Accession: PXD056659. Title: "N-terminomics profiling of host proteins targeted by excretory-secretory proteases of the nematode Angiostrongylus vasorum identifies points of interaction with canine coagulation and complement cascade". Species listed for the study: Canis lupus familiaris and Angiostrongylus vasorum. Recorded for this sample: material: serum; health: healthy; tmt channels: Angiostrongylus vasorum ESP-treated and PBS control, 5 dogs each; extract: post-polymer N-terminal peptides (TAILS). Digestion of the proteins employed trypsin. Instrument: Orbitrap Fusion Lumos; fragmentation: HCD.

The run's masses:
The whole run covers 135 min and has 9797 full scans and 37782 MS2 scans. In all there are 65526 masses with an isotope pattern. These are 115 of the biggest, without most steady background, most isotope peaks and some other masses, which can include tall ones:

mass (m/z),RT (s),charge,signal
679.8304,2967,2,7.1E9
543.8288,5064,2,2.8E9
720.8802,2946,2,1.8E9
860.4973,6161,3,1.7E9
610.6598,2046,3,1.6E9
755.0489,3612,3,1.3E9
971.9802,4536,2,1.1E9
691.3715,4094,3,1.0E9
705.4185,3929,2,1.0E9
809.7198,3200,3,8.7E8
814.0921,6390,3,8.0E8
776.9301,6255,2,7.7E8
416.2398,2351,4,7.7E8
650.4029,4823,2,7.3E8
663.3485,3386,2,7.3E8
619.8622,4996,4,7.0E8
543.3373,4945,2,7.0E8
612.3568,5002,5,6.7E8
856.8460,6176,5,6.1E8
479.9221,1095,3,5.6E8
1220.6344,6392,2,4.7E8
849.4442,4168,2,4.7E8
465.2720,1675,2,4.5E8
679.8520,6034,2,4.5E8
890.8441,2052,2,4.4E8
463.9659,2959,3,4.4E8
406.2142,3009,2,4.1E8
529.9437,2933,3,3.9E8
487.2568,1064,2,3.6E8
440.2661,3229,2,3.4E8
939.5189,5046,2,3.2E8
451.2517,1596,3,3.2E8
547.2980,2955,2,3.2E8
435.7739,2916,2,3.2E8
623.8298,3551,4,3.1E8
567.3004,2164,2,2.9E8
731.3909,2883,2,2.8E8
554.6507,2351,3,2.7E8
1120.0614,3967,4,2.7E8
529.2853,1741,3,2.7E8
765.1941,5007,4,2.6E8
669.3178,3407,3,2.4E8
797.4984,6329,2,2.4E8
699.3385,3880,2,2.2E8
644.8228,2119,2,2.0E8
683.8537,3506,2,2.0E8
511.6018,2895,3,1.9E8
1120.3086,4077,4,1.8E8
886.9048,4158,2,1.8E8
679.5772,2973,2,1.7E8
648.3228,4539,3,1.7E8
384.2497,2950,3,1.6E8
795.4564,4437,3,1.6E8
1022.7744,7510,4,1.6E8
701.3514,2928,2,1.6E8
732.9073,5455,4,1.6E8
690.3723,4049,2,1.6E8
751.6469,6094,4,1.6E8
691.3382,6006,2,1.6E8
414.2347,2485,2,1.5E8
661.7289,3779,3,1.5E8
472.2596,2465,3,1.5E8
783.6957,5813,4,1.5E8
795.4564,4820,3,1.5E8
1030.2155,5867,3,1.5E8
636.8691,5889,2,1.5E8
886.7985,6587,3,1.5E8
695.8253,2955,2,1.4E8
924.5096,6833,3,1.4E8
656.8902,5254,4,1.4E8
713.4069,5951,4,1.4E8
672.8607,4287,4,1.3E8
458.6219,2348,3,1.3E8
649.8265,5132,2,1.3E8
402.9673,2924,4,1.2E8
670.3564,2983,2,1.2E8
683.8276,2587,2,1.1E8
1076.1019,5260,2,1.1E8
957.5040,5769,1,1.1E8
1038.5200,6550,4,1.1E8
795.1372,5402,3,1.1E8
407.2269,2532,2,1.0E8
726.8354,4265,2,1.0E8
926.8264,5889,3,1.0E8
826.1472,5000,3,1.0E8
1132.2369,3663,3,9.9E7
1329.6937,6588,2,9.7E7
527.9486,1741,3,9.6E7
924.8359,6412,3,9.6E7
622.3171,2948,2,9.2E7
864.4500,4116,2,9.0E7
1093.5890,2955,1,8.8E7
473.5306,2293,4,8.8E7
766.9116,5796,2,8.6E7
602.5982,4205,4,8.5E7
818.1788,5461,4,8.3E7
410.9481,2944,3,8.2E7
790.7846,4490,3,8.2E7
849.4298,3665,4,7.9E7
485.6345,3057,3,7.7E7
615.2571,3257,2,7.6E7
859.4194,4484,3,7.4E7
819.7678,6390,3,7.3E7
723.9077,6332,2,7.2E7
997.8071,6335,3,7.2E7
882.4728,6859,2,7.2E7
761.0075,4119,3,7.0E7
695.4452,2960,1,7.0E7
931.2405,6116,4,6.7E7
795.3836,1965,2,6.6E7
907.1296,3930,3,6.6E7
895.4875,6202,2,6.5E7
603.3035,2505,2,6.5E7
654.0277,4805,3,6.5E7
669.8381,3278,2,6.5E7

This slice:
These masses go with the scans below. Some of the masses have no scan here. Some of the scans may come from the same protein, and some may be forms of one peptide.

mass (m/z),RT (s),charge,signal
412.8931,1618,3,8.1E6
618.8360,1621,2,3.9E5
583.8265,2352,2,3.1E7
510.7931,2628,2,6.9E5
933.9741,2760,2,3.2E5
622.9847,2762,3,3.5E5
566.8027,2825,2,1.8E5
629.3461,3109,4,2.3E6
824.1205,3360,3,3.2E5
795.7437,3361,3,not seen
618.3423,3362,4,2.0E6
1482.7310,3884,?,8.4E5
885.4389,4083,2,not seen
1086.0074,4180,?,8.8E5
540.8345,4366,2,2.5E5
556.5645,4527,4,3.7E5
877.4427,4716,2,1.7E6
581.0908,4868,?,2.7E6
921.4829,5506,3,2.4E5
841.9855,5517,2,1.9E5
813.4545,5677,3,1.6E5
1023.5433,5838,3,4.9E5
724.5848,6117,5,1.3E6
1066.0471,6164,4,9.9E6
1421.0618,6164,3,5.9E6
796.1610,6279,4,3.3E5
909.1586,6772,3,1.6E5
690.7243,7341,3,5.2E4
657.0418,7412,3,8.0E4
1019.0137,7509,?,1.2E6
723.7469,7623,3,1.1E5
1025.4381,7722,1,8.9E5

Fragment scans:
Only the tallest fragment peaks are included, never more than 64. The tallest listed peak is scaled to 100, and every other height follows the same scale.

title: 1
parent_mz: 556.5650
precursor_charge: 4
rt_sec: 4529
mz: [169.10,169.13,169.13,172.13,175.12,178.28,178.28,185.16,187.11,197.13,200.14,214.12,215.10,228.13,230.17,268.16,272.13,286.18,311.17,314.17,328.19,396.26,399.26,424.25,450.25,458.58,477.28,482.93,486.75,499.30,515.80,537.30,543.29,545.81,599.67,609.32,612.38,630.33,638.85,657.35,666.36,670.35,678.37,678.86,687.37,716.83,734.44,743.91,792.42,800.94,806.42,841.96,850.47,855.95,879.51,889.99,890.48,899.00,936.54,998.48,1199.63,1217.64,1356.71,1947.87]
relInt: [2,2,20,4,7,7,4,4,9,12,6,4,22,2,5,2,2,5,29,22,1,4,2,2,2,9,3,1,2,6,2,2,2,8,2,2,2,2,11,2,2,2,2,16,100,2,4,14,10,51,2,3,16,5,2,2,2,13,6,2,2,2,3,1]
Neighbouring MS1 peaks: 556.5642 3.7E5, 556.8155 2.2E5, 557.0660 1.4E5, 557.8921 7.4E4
Fragment annotation: {"y1": 175.12, "y4": 499.30, "y5": 612.38, "y8²⁺": 477.28, "y9²⁺": 545.81, "y11²⁺": 638.85, "y12²⁺": 687.37, "y12³⁺": 458.58, "y13²⁺": 743.91, "y14²⁺": 800.94, "y15²⁺": 850.47, "y16²⁺": 899.00, "y16³⁺": 599.67, "b2": 215.10, "b3": 314.17, "y2-NH3": 272.13, "y7-NH3": 879.51, "y8-NH3": 936.54, "y9-NH3²⁺": 537.30, "y11-NH3²⁺": 630.33, "y12-NH3": 1356.71, "y12-H2O²⁺": 678.37, "y12-NH3²⁺": 678.86, "y14-NH3²⁺": 792.42, "y15-NH3²⁺": 841.96, "y16-H2O²⁺": 889.99, "y16-NH3²⁺": 890.48, "a2": 187.11, "a3": 286.18, "int(PV-CO)": 169.13, "int(PV)": 197.13, "int(NL-CO)": 200.14, "int(VN)": 214.12, "int(NL)": 228.13, "int(LPG)": 268.16, "int(PVN)": 311.17, "int(DVI)": 328.19, "int(IPVN)": 424.25}
Hits:
1. VDVIPVNLPGEHGQRLPINR [99%]
From: Fibronectin (FN1, Q28275, Canis lupus)

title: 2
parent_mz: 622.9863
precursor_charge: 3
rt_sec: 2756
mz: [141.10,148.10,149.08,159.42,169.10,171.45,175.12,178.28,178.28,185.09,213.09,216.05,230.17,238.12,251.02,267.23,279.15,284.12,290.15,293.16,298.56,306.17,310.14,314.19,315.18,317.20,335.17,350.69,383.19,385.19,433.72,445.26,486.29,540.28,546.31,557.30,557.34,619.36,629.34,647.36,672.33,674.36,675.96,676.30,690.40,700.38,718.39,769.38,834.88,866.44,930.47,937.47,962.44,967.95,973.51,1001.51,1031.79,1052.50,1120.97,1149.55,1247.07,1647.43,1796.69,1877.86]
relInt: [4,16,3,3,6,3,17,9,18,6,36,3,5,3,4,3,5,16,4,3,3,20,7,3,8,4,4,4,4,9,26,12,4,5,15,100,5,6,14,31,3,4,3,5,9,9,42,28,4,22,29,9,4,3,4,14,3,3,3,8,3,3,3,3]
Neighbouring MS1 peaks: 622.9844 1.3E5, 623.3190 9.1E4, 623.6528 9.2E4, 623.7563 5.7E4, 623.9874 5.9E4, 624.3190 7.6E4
Fragment annotation: {"y1": 175.12, "y2": 290.15, "y5": 557.30, "y5²⁺": 279.15, "y6": 672.33, "y7": 769.38, "y7²⁺": 385.19, "y8": 866.44, "y8²⁺": 433.72, "y9": 937.47, "y10": 1052.50, "y11": 1149.55, "b1": 317.20, "b2": 445.26, "b3": 546.31, "b4": 647.36, "b5": 718.39, "b7": 930.47, "b8": 1001.51, "y5-NH3": 540.28, "b4-H2O": 629.34, "b5-H2O": 700.38, "a4": 619.36, "a5": 690.40, "a8": 973.51, "int(AP-CO)": 141.10, "int(AP)": 169.10, "int(PD-CO)": 185.09, "int(PD)": 213.09, "int(APD)": 284.12, "int(PPD)": 310.14, "int(DPAV)": 383.19, "intact tag": 230.17}
Hits:
1. [+229.1629]-SQTTAPDAPPDPAVDR [99%]
From: Fibronectin (FN1, Q28275, Canis lupus)

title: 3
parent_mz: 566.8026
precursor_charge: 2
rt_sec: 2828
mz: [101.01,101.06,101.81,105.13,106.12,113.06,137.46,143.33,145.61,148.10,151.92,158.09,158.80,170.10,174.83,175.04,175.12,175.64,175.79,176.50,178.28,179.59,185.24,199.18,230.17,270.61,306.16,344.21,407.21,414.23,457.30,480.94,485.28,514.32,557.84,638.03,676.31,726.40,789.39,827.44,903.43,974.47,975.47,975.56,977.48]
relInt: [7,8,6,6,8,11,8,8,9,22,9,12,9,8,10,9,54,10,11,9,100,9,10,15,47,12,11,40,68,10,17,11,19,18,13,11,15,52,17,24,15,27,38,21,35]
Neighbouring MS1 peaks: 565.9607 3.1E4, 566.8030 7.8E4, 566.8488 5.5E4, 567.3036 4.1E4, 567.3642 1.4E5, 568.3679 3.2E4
Fragment annotation: {"y1": 175.12, "y2": 306.16, "y3": 407.21, "y6": 676.31, "y7": 789.39, "b1": 344.21, "b2": 457.30, "b3": 514.32, "b5": 726.40, "b6": 827.44, "y1-NH3": 158.09, "intact tag": 230.17}
Hits:
1. [+229.1629]-NIGPDTMR [99%]
From: Fibronectin (FN1, Q28275, Canis lupus)

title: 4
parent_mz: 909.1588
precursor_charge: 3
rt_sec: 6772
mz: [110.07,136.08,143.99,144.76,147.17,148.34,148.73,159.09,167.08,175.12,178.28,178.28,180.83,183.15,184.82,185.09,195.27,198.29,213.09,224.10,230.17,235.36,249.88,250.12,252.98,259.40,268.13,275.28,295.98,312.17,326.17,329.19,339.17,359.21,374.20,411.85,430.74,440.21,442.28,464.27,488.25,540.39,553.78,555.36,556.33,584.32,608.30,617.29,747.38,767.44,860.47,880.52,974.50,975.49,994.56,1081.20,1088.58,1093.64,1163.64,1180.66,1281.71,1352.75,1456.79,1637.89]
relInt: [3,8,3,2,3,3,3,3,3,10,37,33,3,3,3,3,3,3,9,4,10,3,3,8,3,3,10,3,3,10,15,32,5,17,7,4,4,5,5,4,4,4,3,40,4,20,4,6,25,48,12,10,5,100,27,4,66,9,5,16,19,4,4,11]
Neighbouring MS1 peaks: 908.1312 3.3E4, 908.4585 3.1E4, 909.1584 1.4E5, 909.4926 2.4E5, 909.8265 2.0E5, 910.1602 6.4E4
Fragment annotation: {"y1": 175.12, "y3": 329.19, "y4": 442.28, "y5": 555.36, "y7": 767.44, "y8": 880.52, "y9": 994.56, "y10": 1093.64, "y11": 1180.66, "y12": 1281.71, "y13": 1352.75, "y16": 1637.89, "b1": 359.21, "b3": 584.32, "b4": 747.38, "b5": 860.47, "b6": 975.49, "b7": 1088.58, "y3-NH3": 312.17, "y11-NH3": 1163.64, "a3": 556.33, "int(PS-H2O)": 167.08, "int(PS)": 185.09, "int(PD)": 213.09, "int(DLP)": 326.17, "int(NIPD)": 440.21, "int(PQYLD)": 617.29, "immonium Y": 136.08, "intact tag": 230.17}
Hits:
1. [+229.1629]-EPQYLDLPSTATSVNIPDLLPGR [99%]
From: Fibronectin (FN1, Q28275, Canis lupus)

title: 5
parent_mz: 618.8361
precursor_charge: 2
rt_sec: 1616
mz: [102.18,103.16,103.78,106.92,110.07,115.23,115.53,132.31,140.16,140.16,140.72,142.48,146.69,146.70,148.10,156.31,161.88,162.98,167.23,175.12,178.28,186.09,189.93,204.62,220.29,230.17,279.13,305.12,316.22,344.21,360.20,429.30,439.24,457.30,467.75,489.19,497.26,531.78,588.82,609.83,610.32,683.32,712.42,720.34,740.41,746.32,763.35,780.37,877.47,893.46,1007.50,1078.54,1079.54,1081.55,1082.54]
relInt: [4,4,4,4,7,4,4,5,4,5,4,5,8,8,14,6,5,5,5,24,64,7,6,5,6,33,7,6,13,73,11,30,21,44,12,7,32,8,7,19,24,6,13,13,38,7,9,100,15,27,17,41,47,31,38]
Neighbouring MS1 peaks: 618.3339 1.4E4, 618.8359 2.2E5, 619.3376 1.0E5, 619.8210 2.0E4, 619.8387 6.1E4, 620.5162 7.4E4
Fragment annotation: {"y1": 175.12, "y3": 360.20, "y4": 497.26, "y6": 683.32, "y7": 780.37, "y8": 893.46, "b1": 344.21, "b2": 457.30, "b5": 740.41, "b6": 877.47, "b6²⁺": 439.24, "b7²⁺": 467.75, "b8²⁺": 531.78, "y7-NH3": 763.35, "a1": 316.22, "a2": 429.30, "a5": 712.42, "p-H2O²⁺": 609.83, "p-NH3²⁺": 610.32, "int(GQ)": 186.09, "immonium H": 110.07, "intact tag": 230.17}
Hits:
1. [+229.1629]-NLPGEHGQR [99%]
From: Fibronectin (FN1, Q28275, Canis lupus)

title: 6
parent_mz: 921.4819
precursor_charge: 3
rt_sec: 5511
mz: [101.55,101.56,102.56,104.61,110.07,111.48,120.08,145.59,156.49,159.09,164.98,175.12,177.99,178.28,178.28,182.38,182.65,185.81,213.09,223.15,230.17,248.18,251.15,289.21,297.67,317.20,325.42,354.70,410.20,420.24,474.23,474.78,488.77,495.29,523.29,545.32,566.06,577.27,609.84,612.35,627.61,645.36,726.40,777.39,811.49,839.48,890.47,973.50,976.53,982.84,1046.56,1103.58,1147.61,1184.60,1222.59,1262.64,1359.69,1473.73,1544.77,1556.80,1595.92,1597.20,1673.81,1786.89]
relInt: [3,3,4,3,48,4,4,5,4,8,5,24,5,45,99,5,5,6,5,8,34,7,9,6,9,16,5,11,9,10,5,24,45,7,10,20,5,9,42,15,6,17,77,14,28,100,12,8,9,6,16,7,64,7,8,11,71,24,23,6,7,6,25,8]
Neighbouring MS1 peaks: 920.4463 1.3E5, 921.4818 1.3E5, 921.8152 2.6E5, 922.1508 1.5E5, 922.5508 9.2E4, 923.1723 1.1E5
Fragment annotation: {"y1": 175.12, "y4": 577.27, "y6": 777.39, "y7": 890.47, "y9": 1046.56, "y10": 1147.61, "y11": 1262.64, "y12": 1359.69, "y13": 1473.73, "y14": 1544.77, "y15": 1673.81, "y16": 1786.89, "b1": 317.20, "b4": 612.35, "b5": 726.40, "b6": 839.48, "b7": 976.53, "b7²⁺": 488.77, "b8²⁺": 545.32, "b9²⁺": 609.84, "b10²⁺": 645.36, "a1": 289.21, "a6": 811.49, "int(PD)": 213.09, "int(LH-CO)": 223.15, "int(LH)": 251.15, "int(PPTN)": 410.20, "int(PPTNL)": 523.29, "immonium H": 110.07, "immonium W": 159.09, "intact tag": 230.17}
Hits:
1. [+229.1629]-SPPTNLHLEANPDTGVLTVSWER [99%]
From: Fibronectin (FN1, Q28275, Canis lupus)

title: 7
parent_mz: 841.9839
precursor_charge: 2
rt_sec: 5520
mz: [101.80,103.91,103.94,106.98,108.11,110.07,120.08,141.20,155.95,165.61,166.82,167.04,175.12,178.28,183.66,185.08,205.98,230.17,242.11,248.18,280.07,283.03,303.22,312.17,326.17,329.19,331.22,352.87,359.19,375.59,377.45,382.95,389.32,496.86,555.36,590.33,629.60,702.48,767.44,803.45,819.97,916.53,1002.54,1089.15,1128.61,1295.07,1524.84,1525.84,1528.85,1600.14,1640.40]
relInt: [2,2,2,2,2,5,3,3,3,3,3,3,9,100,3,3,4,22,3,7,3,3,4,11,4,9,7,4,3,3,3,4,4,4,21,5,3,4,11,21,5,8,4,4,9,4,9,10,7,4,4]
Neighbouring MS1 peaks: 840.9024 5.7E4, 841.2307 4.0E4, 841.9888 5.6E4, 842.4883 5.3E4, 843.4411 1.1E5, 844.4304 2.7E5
Compared with scan 4, the neutral mass is about 1042.50 Da lighter. Recurring here: scan 4's y1, y3, y5 and y7.
Fragment annotation: {"y1": 175.12, "y3": 329.19, "y5": 555.36, "y7": 767.44, "b1": 331.22, "b4": 590.33, "b6": 803.45, "b7": 916.53, "b9": 1128.61, "y3-NH3": 312.17, "a1": 303.22, "int(IPD)": 326.17, "int(ATSV)": 359.19, "intact tag": 230.17}
Hits:
1. [+229.1629]-TATSVNIPDLLPGR [99%]
From: Fibronectin (FN1, Q28275, Canis lupus)

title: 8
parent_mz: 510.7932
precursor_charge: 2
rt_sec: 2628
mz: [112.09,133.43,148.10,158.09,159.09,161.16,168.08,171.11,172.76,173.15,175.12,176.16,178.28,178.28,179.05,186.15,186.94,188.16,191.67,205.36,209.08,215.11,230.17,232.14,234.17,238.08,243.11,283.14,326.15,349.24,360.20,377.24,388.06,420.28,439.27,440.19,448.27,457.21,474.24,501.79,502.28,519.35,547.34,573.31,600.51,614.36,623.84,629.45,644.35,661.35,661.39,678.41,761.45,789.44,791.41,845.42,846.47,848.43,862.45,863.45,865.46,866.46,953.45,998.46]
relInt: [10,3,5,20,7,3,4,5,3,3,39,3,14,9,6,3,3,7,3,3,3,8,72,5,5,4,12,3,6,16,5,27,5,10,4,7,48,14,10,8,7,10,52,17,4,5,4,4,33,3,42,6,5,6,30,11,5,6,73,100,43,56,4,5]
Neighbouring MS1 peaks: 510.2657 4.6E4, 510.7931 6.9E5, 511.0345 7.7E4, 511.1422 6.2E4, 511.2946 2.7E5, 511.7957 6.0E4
Fragment annotation: {"y1": 175.12, "y2": 232.14, "y3": 360.20, "y4": 474.24, "y5": 573.31, "y6": 644.35, "b1": 377.24, "b2": 448.27, "b3": 547.34, "b4": 661.39, "b5": 789.44, "b6": 846.47, "y1-NH3": 158.09, "y2-NH3": 215.11, "y4-NH3": 457.21, "a1": 349.24, "a2": 420.28, "a3": 519.35, "a5": 761.45, "p-H2O²⁺": 501.79, "p-NH3²⁺": 502.28, "immonium R-NH3": 112.09, "intact tag": 230.17}
Hits:
1. [+229.1629]-FAVNQGR [99%]
From: Fibronectin (FN1, Q28275, Canis lupus)

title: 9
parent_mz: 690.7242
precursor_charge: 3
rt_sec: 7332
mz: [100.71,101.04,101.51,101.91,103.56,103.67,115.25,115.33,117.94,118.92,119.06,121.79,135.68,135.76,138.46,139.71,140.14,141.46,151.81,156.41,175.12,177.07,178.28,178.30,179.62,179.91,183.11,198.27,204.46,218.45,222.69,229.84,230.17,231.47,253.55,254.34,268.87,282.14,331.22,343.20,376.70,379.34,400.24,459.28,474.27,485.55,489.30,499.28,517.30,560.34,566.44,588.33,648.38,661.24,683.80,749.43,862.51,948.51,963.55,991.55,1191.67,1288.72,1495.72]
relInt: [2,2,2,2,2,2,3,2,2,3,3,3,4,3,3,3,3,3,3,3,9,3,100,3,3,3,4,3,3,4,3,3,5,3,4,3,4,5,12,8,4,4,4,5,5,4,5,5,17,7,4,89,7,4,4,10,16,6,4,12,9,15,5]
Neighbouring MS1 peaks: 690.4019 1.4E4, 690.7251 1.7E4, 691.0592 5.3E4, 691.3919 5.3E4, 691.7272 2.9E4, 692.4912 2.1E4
Fragment annotation: {"y1": 175.12, "y5": 648.38, "y6": 749.43, "y7": 862.51, "y8": 991.55, "y10": 1191.67, "y11": 1288.72, "b1": 331.22, "b2": 517.30, "b3": 588.33, "b2-H2O": 499.28, "b7-H2O": 948.51, "a2": 489.30, "a3": 560.34, "int(PPS)": 282.14, "int(NFLV)": 474.27, "intact tag": 230.17}
Hits:
1. [+229.1629]-TWAPPPSIELTNFLVR [99%]
From: Fibronectin (FN1, Q28275, Canis lupus)

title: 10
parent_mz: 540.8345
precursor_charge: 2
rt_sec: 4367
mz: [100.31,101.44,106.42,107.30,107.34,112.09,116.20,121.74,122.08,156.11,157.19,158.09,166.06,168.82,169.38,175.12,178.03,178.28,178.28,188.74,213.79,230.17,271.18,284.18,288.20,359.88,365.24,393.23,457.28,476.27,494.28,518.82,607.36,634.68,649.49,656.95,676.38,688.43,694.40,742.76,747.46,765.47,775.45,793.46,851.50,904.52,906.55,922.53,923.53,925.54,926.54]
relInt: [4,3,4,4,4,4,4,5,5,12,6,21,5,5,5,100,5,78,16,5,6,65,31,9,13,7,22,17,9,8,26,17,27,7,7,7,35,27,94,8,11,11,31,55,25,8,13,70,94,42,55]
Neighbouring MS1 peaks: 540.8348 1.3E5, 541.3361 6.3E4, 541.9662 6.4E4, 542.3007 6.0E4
Fragment annotation: {"y1": 175.12, "y2": 288.20, "y6": 688.43, "b1": 393.23, "b2": 494.28, "b3": 607.36, "b4": 694.40, "b5": 793.46, "b6": 906.55, "y1-NH3": 158.09, "y2-NH3": 271.18, "y4-NH3": 457.28, "b2-H2O": 476.27, "b4-H2O": 676.38, "b5-H2O": 775.45, "a1": 365.24, "a5": 765.47, "immonium R-NH3": 112.09, "intact tag": 230.17}
Hits:
1. [+229.1629]-YTISVLR [99%]
From: Fibronectin (FN1, Q28275, Canis lupus)

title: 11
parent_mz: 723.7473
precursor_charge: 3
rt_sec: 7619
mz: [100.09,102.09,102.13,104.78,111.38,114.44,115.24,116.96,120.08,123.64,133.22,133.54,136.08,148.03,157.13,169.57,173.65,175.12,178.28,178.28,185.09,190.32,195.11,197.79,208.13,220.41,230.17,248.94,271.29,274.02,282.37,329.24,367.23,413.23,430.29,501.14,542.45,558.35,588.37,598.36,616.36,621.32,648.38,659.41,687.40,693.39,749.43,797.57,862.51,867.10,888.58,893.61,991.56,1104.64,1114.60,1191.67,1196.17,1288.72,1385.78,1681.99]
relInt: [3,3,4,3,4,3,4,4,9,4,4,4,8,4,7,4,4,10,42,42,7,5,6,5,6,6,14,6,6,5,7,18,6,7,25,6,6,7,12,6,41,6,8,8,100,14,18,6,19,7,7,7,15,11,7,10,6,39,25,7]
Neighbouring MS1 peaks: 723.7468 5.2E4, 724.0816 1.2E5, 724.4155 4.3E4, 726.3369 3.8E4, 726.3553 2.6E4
Relative to scan 9, the neutral mass is about 99.07 Da heavier. Recurring here: scan 9's y1, y5, y6, y7, y8, y10 and y11. Shifted by that mass: scan 9's b1 to 430.29 (b2 here), b2 to 616.36 (b3 here), b3 to 687.40 (b4 here).
Fragment annotation: {"y1": 175.12, "y5": 648.38, "y6": 749.43, "y7": 862.51, "y8": 991.56, "y9": 1104.64, "y10": 1191.67, "y11": 1288.72, "y12": 1385.78, "y12²⁺": 693.39, "b1": 329.24, "b2": 430.29, "b3": 616.36, "b4": 687.40, "b3-H2O": 598.36, "a3": 588.37, "a4": 659.41, "int(PS)": 185.09, "int(PP)": 195.11, "int(PPPSIE)": 621.32, "immonium F": 120.08, "intact tag": 230.17}
Hits:
1. [+229.1629]-VTWAPPPSIELTNFLVR [99%]
From: Fibronectin (FN1, Q28275, Canis lupus)

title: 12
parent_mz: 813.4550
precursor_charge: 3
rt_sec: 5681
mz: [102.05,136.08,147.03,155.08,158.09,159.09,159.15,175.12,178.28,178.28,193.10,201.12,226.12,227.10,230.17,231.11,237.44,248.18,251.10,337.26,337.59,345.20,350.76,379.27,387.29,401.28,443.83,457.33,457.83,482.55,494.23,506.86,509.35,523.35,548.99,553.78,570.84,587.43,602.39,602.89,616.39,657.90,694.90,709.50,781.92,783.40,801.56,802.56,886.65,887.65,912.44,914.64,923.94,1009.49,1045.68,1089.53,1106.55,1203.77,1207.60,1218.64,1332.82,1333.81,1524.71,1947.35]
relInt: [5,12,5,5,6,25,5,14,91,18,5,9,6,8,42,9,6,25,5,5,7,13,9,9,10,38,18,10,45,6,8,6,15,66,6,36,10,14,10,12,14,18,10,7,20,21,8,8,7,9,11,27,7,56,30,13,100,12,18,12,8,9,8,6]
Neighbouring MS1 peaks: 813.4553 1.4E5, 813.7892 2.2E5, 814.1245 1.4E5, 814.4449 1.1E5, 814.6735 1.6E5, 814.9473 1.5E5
Fragment annotation: {"y1": 175.12, "y7": 783.40, "y8": 912.44, "y9": 1009.49, "y10": 1106.55, "y10²⁺": 553.78, "y11": 1207.60, "y13": 1524.71, "b1": 587.43, "b2²⁺": 350.76, "b3": 801.56, "b3²⁺": 401.28, "b4": 914.64, "b4²⁺": 457.83, "b5": 1045.68, "b5²⁺": 523.35, "b6²⁺": 616.39, "b7": 1332.82, "y1-NH3": 158.09, "y10-NH3": 1089.53, "b7-H2O²⁺": 657.90, "a4": 886.65, "int(TV)": 201.12, "int(PE)": 227.10, "immonium E": 102.05, "immonium Y": 136.08, "immonium W": 159.09, "intact tag": 230.17, "b3 13C": 802.56, "b7 13C": 1333.81}
Hits:
1. [+229.1629]-K[+229.1629]ITIMWTPPESTVTGYR [99%]
From: Fibronectin (FN1, Q28275, Canis lupus)

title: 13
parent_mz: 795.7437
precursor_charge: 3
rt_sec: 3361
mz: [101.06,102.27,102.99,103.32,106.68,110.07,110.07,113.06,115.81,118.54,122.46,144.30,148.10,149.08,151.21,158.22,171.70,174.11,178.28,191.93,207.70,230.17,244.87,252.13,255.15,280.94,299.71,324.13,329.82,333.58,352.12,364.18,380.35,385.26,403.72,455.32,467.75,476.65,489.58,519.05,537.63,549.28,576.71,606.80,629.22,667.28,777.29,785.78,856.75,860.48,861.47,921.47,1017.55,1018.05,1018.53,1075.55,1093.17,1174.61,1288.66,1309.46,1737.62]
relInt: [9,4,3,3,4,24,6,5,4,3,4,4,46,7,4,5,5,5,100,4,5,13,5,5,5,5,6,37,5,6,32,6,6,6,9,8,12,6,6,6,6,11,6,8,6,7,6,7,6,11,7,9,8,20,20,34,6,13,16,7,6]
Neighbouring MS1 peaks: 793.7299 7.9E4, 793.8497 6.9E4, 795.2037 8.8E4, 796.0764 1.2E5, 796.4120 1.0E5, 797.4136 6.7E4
Fragment annotation: {"y3": 385.26, "y8": 921.47, "y9": 1018.53, "y10": 1075.55, "y11": 1174.61, "y12": 1288.66, "b5²⁺": 403.72, "b6²⁺": 467.75, "b7²⁺": 549.28, "immonium H": 110.07, "intact tag": 230.17}
Hits:
1. [+229.1629]-GGHPK[+100.0160]QYNVGPSASQYPLR [35%]
From: Fibronectin (FN1, Q28275, Canis lupus), if the peptide is right

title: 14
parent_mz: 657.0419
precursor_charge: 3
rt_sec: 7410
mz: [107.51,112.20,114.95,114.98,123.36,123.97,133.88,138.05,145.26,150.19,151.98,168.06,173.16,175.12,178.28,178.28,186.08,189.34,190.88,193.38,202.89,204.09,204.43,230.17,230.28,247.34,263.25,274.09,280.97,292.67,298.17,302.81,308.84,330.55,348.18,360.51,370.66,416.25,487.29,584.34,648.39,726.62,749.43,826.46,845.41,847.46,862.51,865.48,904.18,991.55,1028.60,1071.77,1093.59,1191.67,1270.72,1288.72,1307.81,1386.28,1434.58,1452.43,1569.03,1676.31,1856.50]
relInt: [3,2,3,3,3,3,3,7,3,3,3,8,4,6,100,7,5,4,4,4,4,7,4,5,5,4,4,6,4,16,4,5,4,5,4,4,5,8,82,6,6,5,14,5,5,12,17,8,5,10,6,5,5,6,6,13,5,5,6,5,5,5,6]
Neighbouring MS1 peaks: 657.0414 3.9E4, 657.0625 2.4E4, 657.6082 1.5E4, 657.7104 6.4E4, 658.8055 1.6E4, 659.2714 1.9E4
Against scan 9, the neutral mass is about 101.05 Da lighter. Shared peaks include scan 9's y1, y5, y6, y7, y8, y10 and y11. Shifted by that mass: scan 9's b2 to 416.25 (b1 here), b3 to 487.29 (b2 here).
Fragment annotation: {"y1": 175.12, "y5": 648.39, "y6": 749.43, "y7": 862.51, "y8": 991.55, "y10": 1191.67, "y11": 1288.72, "b1": 416.25, "b2": 487.29, "b3": 584.34, "b6": 865.48, "y11-H2O": 1270.72, "b6-H2O": 847.46, "int(PSI)": 298.17, "intact tag": 230.17}
Hits:
1. [+229.1629]-WAPPPSIELTNFLVR [99%]
From: Fibronectin (FN1, Q28275, Canis lupus)

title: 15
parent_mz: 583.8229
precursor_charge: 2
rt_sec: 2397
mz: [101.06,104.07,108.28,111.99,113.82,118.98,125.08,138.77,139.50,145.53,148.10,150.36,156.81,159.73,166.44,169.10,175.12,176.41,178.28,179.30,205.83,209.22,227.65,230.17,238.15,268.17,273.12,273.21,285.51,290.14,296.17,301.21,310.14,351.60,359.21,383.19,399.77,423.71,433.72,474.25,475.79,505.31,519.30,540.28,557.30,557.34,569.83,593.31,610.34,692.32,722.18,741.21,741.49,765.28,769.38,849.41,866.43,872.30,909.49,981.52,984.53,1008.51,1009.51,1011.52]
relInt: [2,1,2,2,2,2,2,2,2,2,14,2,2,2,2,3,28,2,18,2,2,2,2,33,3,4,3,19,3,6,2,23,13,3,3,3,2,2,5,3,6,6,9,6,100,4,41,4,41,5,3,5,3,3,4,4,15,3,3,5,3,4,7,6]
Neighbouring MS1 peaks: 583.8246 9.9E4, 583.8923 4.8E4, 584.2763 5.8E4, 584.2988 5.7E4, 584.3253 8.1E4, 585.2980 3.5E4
Relative to scan 2, this peptide measures about 700.31 Da lighter. Recurring here: that scan's y1, y2, y5, y7, y8 and y8²⁺. Moved by the same mass: that scan's b8 to 301.21 (b1 here).
Fragment annotation: {"y1": 175.12, "y2": 290.14, "y5": 557.30, "y7": 769.38, "y8": 866.43, "y8²⁺": 433.72, "b1": 301.21, "b4": 610.34, "y2-NH3": 273.12, "y5-NH3": 540.28, "y8-NH3": 849.41, "a1": 273.21, "int(PA)": 169.10, "int(PAV)": 268.17, "int(PPD)": 310.14, "int(DPAV)": 383.19, "intact tag": 230.17}
Hits:
1. [+229.1629]-APPDPAVDR [98%]
From: Fibronectin (FN1, Q28275, Canis lupus)

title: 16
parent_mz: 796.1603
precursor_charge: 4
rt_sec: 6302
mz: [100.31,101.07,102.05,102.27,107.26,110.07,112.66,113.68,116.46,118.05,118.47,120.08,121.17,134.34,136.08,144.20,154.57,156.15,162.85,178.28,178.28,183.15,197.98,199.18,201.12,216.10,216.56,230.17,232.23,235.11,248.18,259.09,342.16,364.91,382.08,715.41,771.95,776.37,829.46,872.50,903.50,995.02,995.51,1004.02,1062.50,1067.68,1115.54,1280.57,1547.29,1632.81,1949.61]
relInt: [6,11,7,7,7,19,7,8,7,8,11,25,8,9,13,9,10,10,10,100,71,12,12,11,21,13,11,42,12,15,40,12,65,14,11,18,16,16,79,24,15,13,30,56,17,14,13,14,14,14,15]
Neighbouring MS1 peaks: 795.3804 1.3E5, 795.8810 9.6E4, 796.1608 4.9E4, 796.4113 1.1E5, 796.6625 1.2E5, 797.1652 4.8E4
Fragment annotation: {"y2": 342.16, "y6": 776.37, "y9": 1062.50, "b10²⁺": 715.41, "b11²⁺": 771.95, "b12²⁺": 829.46, "b15²⁺": 1004.02, "b15-H2O²⁺": 995.02, "b15-NH3²⁺": 995.51, "immonium Q": 101.07, "immonium H": 110.07, "immonium F": 120.08, "intact tag": 230.17}
Hits:
1. [+229.1629]-QK[+229.1629]TGLDSPSGIDFSDITANSFTVHW [90%]
From: Fibronectin (FN1, Q28275, Canis lupus)

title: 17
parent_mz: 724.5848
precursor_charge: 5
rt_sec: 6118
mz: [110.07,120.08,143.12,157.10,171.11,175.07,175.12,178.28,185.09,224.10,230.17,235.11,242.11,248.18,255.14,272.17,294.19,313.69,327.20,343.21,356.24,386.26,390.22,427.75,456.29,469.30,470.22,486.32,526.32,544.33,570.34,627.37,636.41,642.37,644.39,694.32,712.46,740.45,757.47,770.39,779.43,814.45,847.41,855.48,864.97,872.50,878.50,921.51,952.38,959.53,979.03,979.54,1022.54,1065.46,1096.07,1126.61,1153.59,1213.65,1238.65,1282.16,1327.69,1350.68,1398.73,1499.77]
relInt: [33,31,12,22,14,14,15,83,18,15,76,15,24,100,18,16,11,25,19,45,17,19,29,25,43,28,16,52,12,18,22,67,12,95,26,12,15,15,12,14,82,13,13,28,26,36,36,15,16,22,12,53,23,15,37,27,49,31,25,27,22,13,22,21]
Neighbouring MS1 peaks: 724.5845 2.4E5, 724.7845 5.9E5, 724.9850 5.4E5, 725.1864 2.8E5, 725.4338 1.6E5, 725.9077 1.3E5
Relative to scan 16, the neutral mass is about 437.28 Da heavier. Shifted by that mass: that scan's y2 to 779.43 (y6 here), y6 to 1213.65 (y10 here), y9 to 1499.77 (y13 here).
Fragment annotation: {"y1": 175.12, "y2": 272.17, "y3": 343.21, "y4": 456.29, "y5": 642.37, "y6": 779.43, "y6²⁺": 390.22, "y7": 878.50, "y8": 979.54, "y9": 1126.61, "y10": 1213.65, "y11": 1327.69, "y12": 1398.73, "y13": 1499.77, "y2-NH3": 255.14, "int(PSG-H2O)": 224.10, "int(PSG)": 242.11, "int(PSGID)": 470.22, "immonium H": 110.07, "immonium F": 120.08, "intact tag": 230.17}
Hits:
1. [+229.1629]-QK[+229.1629]TGLDSPSGIDFSDITANSFTVHWIAPR [90%]
From: Fibronectin (FN1, Q28275, Canis lupus)

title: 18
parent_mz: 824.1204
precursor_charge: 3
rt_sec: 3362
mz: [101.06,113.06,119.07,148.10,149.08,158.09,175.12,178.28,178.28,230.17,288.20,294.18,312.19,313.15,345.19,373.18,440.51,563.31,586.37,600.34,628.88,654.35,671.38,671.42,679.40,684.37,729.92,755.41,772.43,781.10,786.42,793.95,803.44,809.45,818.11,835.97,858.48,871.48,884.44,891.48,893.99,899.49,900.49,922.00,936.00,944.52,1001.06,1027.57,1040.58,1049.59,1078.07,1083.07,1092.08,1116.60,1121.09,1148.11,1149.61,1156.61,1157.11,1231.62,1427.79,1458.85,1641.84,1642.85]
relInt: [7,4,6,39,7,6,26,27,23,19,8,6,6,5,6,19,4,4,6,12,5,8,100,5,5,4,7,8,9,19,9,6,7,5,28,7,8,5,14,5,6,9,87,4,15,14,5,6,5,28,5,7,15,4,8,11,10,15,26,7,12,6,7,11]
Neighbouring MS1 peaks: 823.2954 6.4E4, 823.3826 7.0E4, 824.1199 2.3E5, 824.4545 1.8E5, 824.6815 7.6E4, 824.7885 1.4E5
Fragment annotation: {"y1": 175.12, "y2": 288.20, "y5": 600.34, "y6": 671.38, "y8": 899.49, "y9²⁺": 628.88, "y10²⁺": 679.40, "y11": 1458.85, "y11²⁺": 729.92, "y12²⁺": 793.95, "y13²⁺": 858.48, "y14²⁺": 893.99, "y15²⁺": 944.52, "y16²⁺": 1001.06, "y17²⁺": 1049.59, "y19³⁺": 781.10, "b3": 373.18, "b6": 684.37, "b7": 755.41, "b8": 884.44, "b14²⁺": 900.49, "b15²⁺": 936.00, "b18²⁺": 1092.08, "y1-NH3": 158.09, "y6-NH3": 654.35, "y17-H2O²⁺": 1040.58, "b14-H2O²⁺": 891.48, "b18-H2O²⁺": 1083.07, "a3": 345.19, "p-H2O³⁺": 818.11, "int(PLT-H2O)": 294.18, "int(PLT)": 312.19, "int(PTN)": 313.15, "int(K[+229.1629]LD)": 586.37, "intact tag": 230.17}
Hits:
1. ESRPLTAEQTTK[+229.1629]LDAPTNLR [99%]
From: Fibronectin (FN1, Q28275, Canis lupus)

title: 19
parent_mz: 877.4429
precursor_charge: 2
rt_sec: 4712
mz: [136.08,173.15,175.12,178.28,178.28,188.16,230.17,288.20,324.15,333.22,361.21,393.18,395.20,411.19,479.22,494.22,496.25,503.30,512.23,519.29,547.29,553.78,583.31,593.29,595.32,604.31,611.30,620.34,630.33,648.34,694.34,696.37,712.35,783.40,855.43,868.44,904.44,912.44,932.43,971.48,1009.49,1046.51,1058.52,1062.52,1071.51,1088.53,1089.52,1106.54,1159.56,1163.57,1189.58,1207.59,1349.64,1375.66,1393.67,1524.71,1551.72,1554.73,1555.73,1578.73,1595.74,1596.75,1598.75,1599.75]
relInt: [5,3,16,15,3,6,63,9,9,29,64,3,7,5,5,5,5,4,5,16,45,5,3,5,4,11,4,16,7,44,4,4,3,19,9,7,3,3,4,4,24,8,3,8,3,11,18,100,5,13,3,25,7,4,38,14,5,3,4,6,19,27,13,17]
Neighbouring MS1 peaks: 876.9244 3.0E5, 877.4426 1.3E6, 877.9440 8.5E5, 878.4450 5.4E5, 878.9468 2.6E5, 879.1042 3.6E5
Compared with scan 12, the neutral mass is about 684.47 Da lighter. Shared peaks include that scan's y1, y7, y8, y9, y10, y10²⁺ and y11. Moved by the same mass: scan 12's b5 to 361.21 (b1 here), b7 to 648.34 (b3 here).
Fragment annotation: {"y1": 175.12, "y3": 395.20, "y4": 496.25, "y5": 595.32, "y6": 696.37, "y7": 783.40, "y8": 912.44, "y9": 1009.49, "y10": 1106.54, "y10²⁺": 553.78, "y11": 1207.59, "y12": 1393.67, "b1": 361.21, "b2": 547.29, "b3": 648.34, "b6": 971.48, "b7": 1058.52, "b8": 1159.56, "y4-NH3": 479.22, "y10-H2O": 1088.53, "y10-NH3": 1089.52, "y11-H2O": 1189.58, "y12-H2O": 1375.66, "b3-H2O": 630.33, "a1": 333.22, "a2": 519.29, "a3": 620.34, "p-H2O²⁺": 868.44, "int(PPE)": 324.15, "int(PPES)": 411.19, "int(PPEST)": 512.23, "int(PPESTV)": 611.30, "immonium Y": 136.08, "intact tag": 230.17}
Hits:
1. [+229.1629]-MWTPPESTVTGYR [99%]
From: Fibronectin (FN1, Q28275, Canis lupus)

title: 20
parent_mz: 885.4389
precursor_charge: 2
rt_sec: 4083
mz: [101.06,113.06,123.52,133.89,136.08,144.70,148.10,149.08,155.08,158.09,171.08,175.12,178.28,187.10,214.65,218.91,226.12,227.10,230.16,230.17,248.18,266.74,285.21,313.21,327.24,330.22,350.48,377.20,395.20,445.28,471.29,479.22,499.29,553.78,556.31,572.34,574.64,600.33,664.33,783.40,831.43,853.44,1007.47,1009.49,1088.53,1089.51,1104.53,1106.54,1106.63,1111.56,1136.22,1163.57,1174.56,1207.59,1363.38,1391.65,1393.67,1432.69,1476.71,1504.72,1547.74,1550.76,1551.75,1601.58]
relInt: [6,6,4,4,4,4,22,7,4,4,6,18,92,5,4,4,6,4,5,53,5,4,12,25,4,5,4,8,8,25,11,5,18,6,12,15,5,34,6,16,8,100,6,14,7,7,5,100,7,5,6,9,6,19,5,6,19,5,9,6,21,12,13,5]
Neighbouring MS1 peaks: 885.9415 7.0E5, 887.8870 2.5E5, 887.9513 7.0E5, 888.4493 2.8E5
Against scan 19, this peptide measures about 15.99 Da heavier. Recurring here: scan 19's y1, y3, y7, y9, y10, y10²⁺, y11 and y12. Shifted by that mass: scan 19's b1 to 377.20, b3 to 664.33.
Fragment annotation: {"y1": 175.12, "y3": 395.20, "y7": 783.40, "y9": 1009.49, "y10": 1106.54, "y10²⁺": 553.78, "y11": 1207.59, "y12": 1393.67, "b1": 377.20, "b3": 664.33, "b11": 1432.69, "y1-NH3": 158.09, "y4-NH3": 479.22, "y10-H2O": 1088.53, "y10-NH3": 1089.51, "b2-CH4SO": 499.29, "b3-CH4SO": 600.33, "b8-CH4SO": 1111.56, "p-CH4SO²⁺": 853.44, "immonium Y": 136.08, "intact tag": 230.17}
Hits:
1. [+229.1629]-M[+15.9949]WTPPESTVTGYR [99%]
From: Fibronectin (FN1, Q28275, Canis lupus)

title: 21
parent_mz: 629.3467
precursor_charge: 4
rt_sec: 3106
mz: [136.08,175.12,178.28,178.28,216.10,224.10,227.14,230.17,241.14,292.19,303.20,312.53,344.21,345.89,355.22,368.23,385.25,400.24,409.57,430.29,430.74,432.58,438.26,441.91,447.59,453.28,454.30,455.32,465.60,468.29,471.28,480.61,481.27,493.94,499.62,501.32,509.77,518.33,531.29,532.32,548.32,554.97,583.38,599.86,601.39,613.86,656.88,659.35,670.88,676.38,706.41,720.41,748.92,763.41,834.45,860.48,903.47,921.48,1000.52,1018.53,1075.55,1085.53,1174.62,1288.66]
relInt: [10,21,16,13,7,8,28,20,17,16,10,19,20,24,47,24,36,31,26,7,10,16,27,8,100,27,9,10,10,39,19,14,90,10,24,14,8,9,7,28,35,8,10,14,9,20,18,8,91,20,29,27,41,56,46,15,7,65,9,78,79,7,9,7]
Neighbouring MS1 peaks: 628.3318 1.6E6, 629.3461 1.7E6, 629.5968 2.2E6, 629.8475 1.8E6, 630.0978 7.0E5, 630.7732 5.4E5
Fragment annotation: {"y1": 175.12, "y3": 385.25, "y4": 548.32, "y5": 676.38, "y6": 763.41, "y7": 834.45, "y8": 921.48, "y9": 1018.53, "y9²⁺": 509.77, "y10": 1075.55, "y11": 1174.62, "y12": 1288.66, "b2": 344.21, "b3": 481.27, "b3²⁺": 241.14, "b5²⁺": 468.29, "b5³⁺": 312.53, "b6²⁺": 532.32, "b6³⁺": 355.22, "b7²⁺": 613.86, "b7³⁺": 409.57, "b8²⁺": 670.88, "b8³⁺": 447.59, "b9²⁺": 720.41, "b9³⁺": 480.61, "b10²⁺": 748.92, "b10³⁺": 499.62, "y3-NH3": 368.23, "y4-NH3": 531.29, "y5-NH3": 659.35, "y8-H2O": 903.47, "y9-H2O": 1000.52, "a3": 453.28, "int(SQ)": 216.10, "int(PK[+229.1629])": 455.32, "int(PK[+229.1629]Q)": 583.38, "int(PK[+229.1629]QYN)": 860.48, "immonium Y": 136.08, "intact tag": 230.17}
Hits:
1. [+229.1629]-GGHPK[+229.1629]QYNVGPSASQYPLR [99%]
From: Fibronectin (FN1, Q28275, Canis lupus)

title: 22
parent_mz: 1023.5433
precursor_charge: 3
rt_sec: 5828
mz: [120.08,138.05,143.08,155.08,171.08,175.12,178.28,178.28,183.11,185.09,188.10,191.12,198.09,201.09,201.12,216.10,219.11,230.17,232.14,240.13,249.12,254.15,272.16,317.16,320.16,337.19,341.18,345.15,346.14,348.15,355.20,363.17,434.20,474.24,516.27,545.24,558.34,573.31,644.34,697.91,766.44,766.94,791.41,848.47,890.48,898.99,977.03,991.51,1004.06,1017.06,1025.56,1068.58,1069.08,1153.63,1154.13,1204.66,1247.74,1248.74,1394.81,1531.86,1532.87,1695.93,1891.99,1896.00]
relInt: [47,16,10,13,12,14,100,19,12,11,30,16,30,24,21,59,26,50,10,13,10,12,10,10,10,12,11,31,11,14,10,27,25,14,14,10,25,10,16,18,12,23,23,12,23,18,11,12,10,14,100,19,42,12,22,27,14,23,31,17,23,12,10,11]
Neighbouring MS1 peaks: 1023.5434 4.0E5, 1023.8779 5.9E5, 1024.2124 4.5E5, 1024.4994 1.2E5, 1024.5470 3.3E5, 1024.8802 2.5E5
Relative to scan 8, this peptide measures about 2048.04 Da heavier. The peaks in common include scan 8's y1, y2, y4, y5 and y6.
Fragment annotation: {"y1": 175.12, "y2": 232.14, "y4": 474.24, "y5": 573.31, "y6": 644.34, "y7": 791.41, "y8": 890.48, "y9": 1247.74, "y10": 1394.81, "y10²⁺": 697.91, "y11": 1531.86, "y11²⁺": 766.44, "y17²⁺": 1068.58, "y19²⁺": 1153.63, "b2": 216.10, "b3": 363.17, "b4": 434.20, "b2-H2O": 198.09, "b3-H2O": 345.15, "b3-NH3": 346.14, "b5-H2O": 545.24, "a2": 188.10, "int(PGV)": 254.15, "int(TGL)": 272.16, "int(TFA)": 320.16, "int(SPGV)": 341.18, "int(FAE)": 348.15, "int(GLSP)": 355.20, "immonium F": 120.08, "intact tag": 230.17, "y17²⁺ 13C": 1069.08, "y19²⁺ 13C": 1154.13, "y11 13C": 1532.87}
Hits:
1. NTFAEVTGLSPGVTYHFK[+229.1629]VFAVNQGR [99%]
From: Fibronectin (FN1, Q28275, Canis lupus)

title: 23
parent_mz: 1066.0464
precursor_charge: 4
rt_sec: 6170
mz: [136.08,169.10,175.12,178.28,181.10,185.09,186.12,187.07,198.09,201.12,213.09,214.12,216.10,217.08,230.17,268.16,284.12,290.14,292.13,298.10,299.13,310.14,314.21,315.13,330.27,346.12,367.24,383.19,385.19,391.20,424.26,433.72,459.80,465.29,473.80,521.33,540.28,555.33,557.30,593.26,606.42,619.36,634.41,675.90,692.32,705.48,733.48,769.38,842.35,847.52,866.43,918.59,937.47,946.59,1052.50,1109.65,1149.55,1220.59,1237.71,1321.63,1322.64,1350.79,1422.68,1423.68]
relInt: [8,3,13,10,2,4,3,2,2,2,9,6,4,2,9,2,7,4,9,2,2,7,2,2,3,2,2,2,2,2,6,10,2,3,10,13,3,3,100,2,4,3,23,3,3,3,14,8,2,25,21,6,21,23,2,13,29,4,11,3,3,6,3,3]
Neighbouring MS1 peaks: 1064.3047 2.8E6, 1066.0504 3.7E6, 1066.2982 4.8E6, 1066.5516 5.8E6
Compared with scan 2, the neutral mass is about 2394.22 Da heavier. Shared peaks include scan 2's y5, y7, y7²⁺, y8, y8²⁺, y9, y10 and y11.
Fragment annotation: {"y1": 175.12, "y2": 290.14, "y5": 557.30, "y7": 769.38, "y7²⁺": 385.19, "y8": 866.43, "y8²⁺": 433.72, "y9": 937.47, "y10": 1052.50, "y11": 1149.55, "y12": 1220.59, "y13": 1321.63, "y14": 1422.68, "b2": 521.33, "b3": 634.41, "b4": 733.48, "b4²⁺": 367.24, "b5": 847.52, "b5²⁺": 424.26, "b6": 946.59, "b6²⁺": 473.80, "b7": 1109.65, "b7²⁺": 555.33, "b8": 1237.71, "b8²⁺": 619.36, "b9": 1350.79, "b9²⁺": 675.90, "y5-NH3": 540.28, "b6-NH3²⁺": 465.29, "a1": 330.27, "a3": 606.42, "a4": 705.48, "a6": 918.59, "int(AP)": 169.10, "int(PD-CO)": 185.09, "int(VN-CO)": 186.12, "int(EG)": 187.07, "int(QS-H2O)": 198.09, "int(IS)": 201.12, "int(PD)": 213.09, "int(VN)": 214.12, "int(QS)": 216.10, "int(SE)": 217.08, "int(PAV)": 268.16, "int(APD)": 284.12, "int(YQ)": 292.13, "int(PPD)": 310.14, "int(SLI)": 314.21, "int(GEQ)": 315.13, "int(SEE)": 346.12, "int(DPAV)": 383.19, "int(VYQ)": 391.20, "int(PDAPPD)": 593.26, "immonium Y": 136.08, "intact tag": 230.17, "y13 13C": 1322.64, "y14 13C": 1423.68}
Hits:
1. K[+229.1629]YIVNVYQISEEGEQSLILSTSQTTAPDAPPDPAVDR [99%]
From: Fibronectin (FN1, Q28275, Canis lupus)

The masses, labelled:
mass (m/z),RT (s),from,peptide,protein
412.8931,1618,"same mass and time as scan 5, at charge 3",[+229.1629]-NLPGEHGQR,FN1
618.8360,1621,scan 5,[+229.1629]-NLPGEHGQR,FN1
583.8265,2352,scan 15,[+229.1629]-APPDPAVDR,FN1
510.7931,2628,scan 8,[+229.1629]-FAVNQGR,FN1
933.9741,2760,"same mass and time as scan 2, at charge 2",[+229.1629]-SQTTAPDAPPDPAVDR,FN1
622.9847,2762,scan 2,[+229.1629]-SQTTAPDAPPDPAVDR,FN1
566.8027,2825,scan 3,[+229.1629]-NIGPDTMR,FN1
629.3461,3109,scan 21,[+229.1629]-GGHPK[+229.1629]QYNVGPSASQYPLR,FN1
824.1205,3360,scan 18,ESRPLTAEQTTK[+229.1629]LDAPTNLR,FN1
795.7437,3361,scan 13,[+229.1629]-GGHPK[+100.0160]QYNVGPSASQYPLR (only a guess),"FN1, if the peptide is right"
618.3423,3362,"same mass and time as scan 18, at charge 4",ESRPLTAEQTTK[+229.1629]LDAPTNLR,FN1
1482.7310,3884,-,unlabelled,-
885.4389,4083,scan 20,[+229.1629]-M[+15.9949]WTPPESTVTGYR,FN1
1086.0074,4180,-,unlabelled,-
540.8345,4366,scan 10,[+229.1629]-YTISVLR,FN1
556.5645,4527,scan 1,VDVIPVNLPGEHGQRLPINR,FN1
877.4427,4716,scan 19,[+229.1629]-MWTPPESTVTGYR,FN1
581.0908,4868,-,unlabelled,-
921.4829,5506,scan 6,[+229.1629]-SPPTNLHLEANPDTGVLTVSWER,FN1
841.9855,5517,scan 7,[+229.1629]-TATSVNIPDLLPGR,FN1
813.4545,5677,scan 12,[+229.1629]-K[+229.1629]ITIMWTPPESTVTGYR,FN1
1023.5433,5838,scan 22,NTFAEVTGLSPGVTYHFK[+229.1629]VFAVNQGR,FN1
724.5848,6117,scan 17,[+229.1629]-QK[+229.1629]TGLDSPSGIDFSDITANSFTVHWIAPR,FN1
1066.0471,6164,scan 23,K[+229.1629]YIVNVYQISEEGEQSLILSTSQTTAPDAPPDPAVDR,FN1
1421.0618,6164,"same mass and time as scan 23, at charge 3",K[+229.1629]YIVNVYQISEEGEQSLILSTSQTTAPDAPPDPAVDR,FN1
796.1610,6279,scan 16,[+229.1629]-QK[+229.1629]TGLDSPSGIDFSDITANSFTVHW,FN1
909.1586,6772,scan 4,[+229.1629]-EPQYLDLPSTATSVNIPDLLPGR,FN1
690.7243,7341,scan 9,[+229.1629]-TWAPPPSIELTNFLVR,FN1
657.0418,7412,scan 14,[+229.1629]-WAPPPSIELTNFLVR,FN1
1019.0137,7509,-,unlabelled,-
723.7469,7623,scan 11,[+229.1629]-VTWAPPPSIELTNFLVR,FN1
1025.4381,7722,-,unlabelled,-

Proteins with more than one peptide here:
- Scans 1, 2, 3, 4, 5, 6, 7, 8, 9, 10, 11, 12, 14, 15, 16, 17, 18, 19, 20, 21, 22 and 23: 21 peptides of Fibronectin (FN1, Q28275, Canis lupus). These scans cover residues 726-785, 886-968, 1000-1018, 1115-1121, 1139-1161, 1332-1356 and 1409-1437 of its 2208 residues. Scan 13 may belong here too.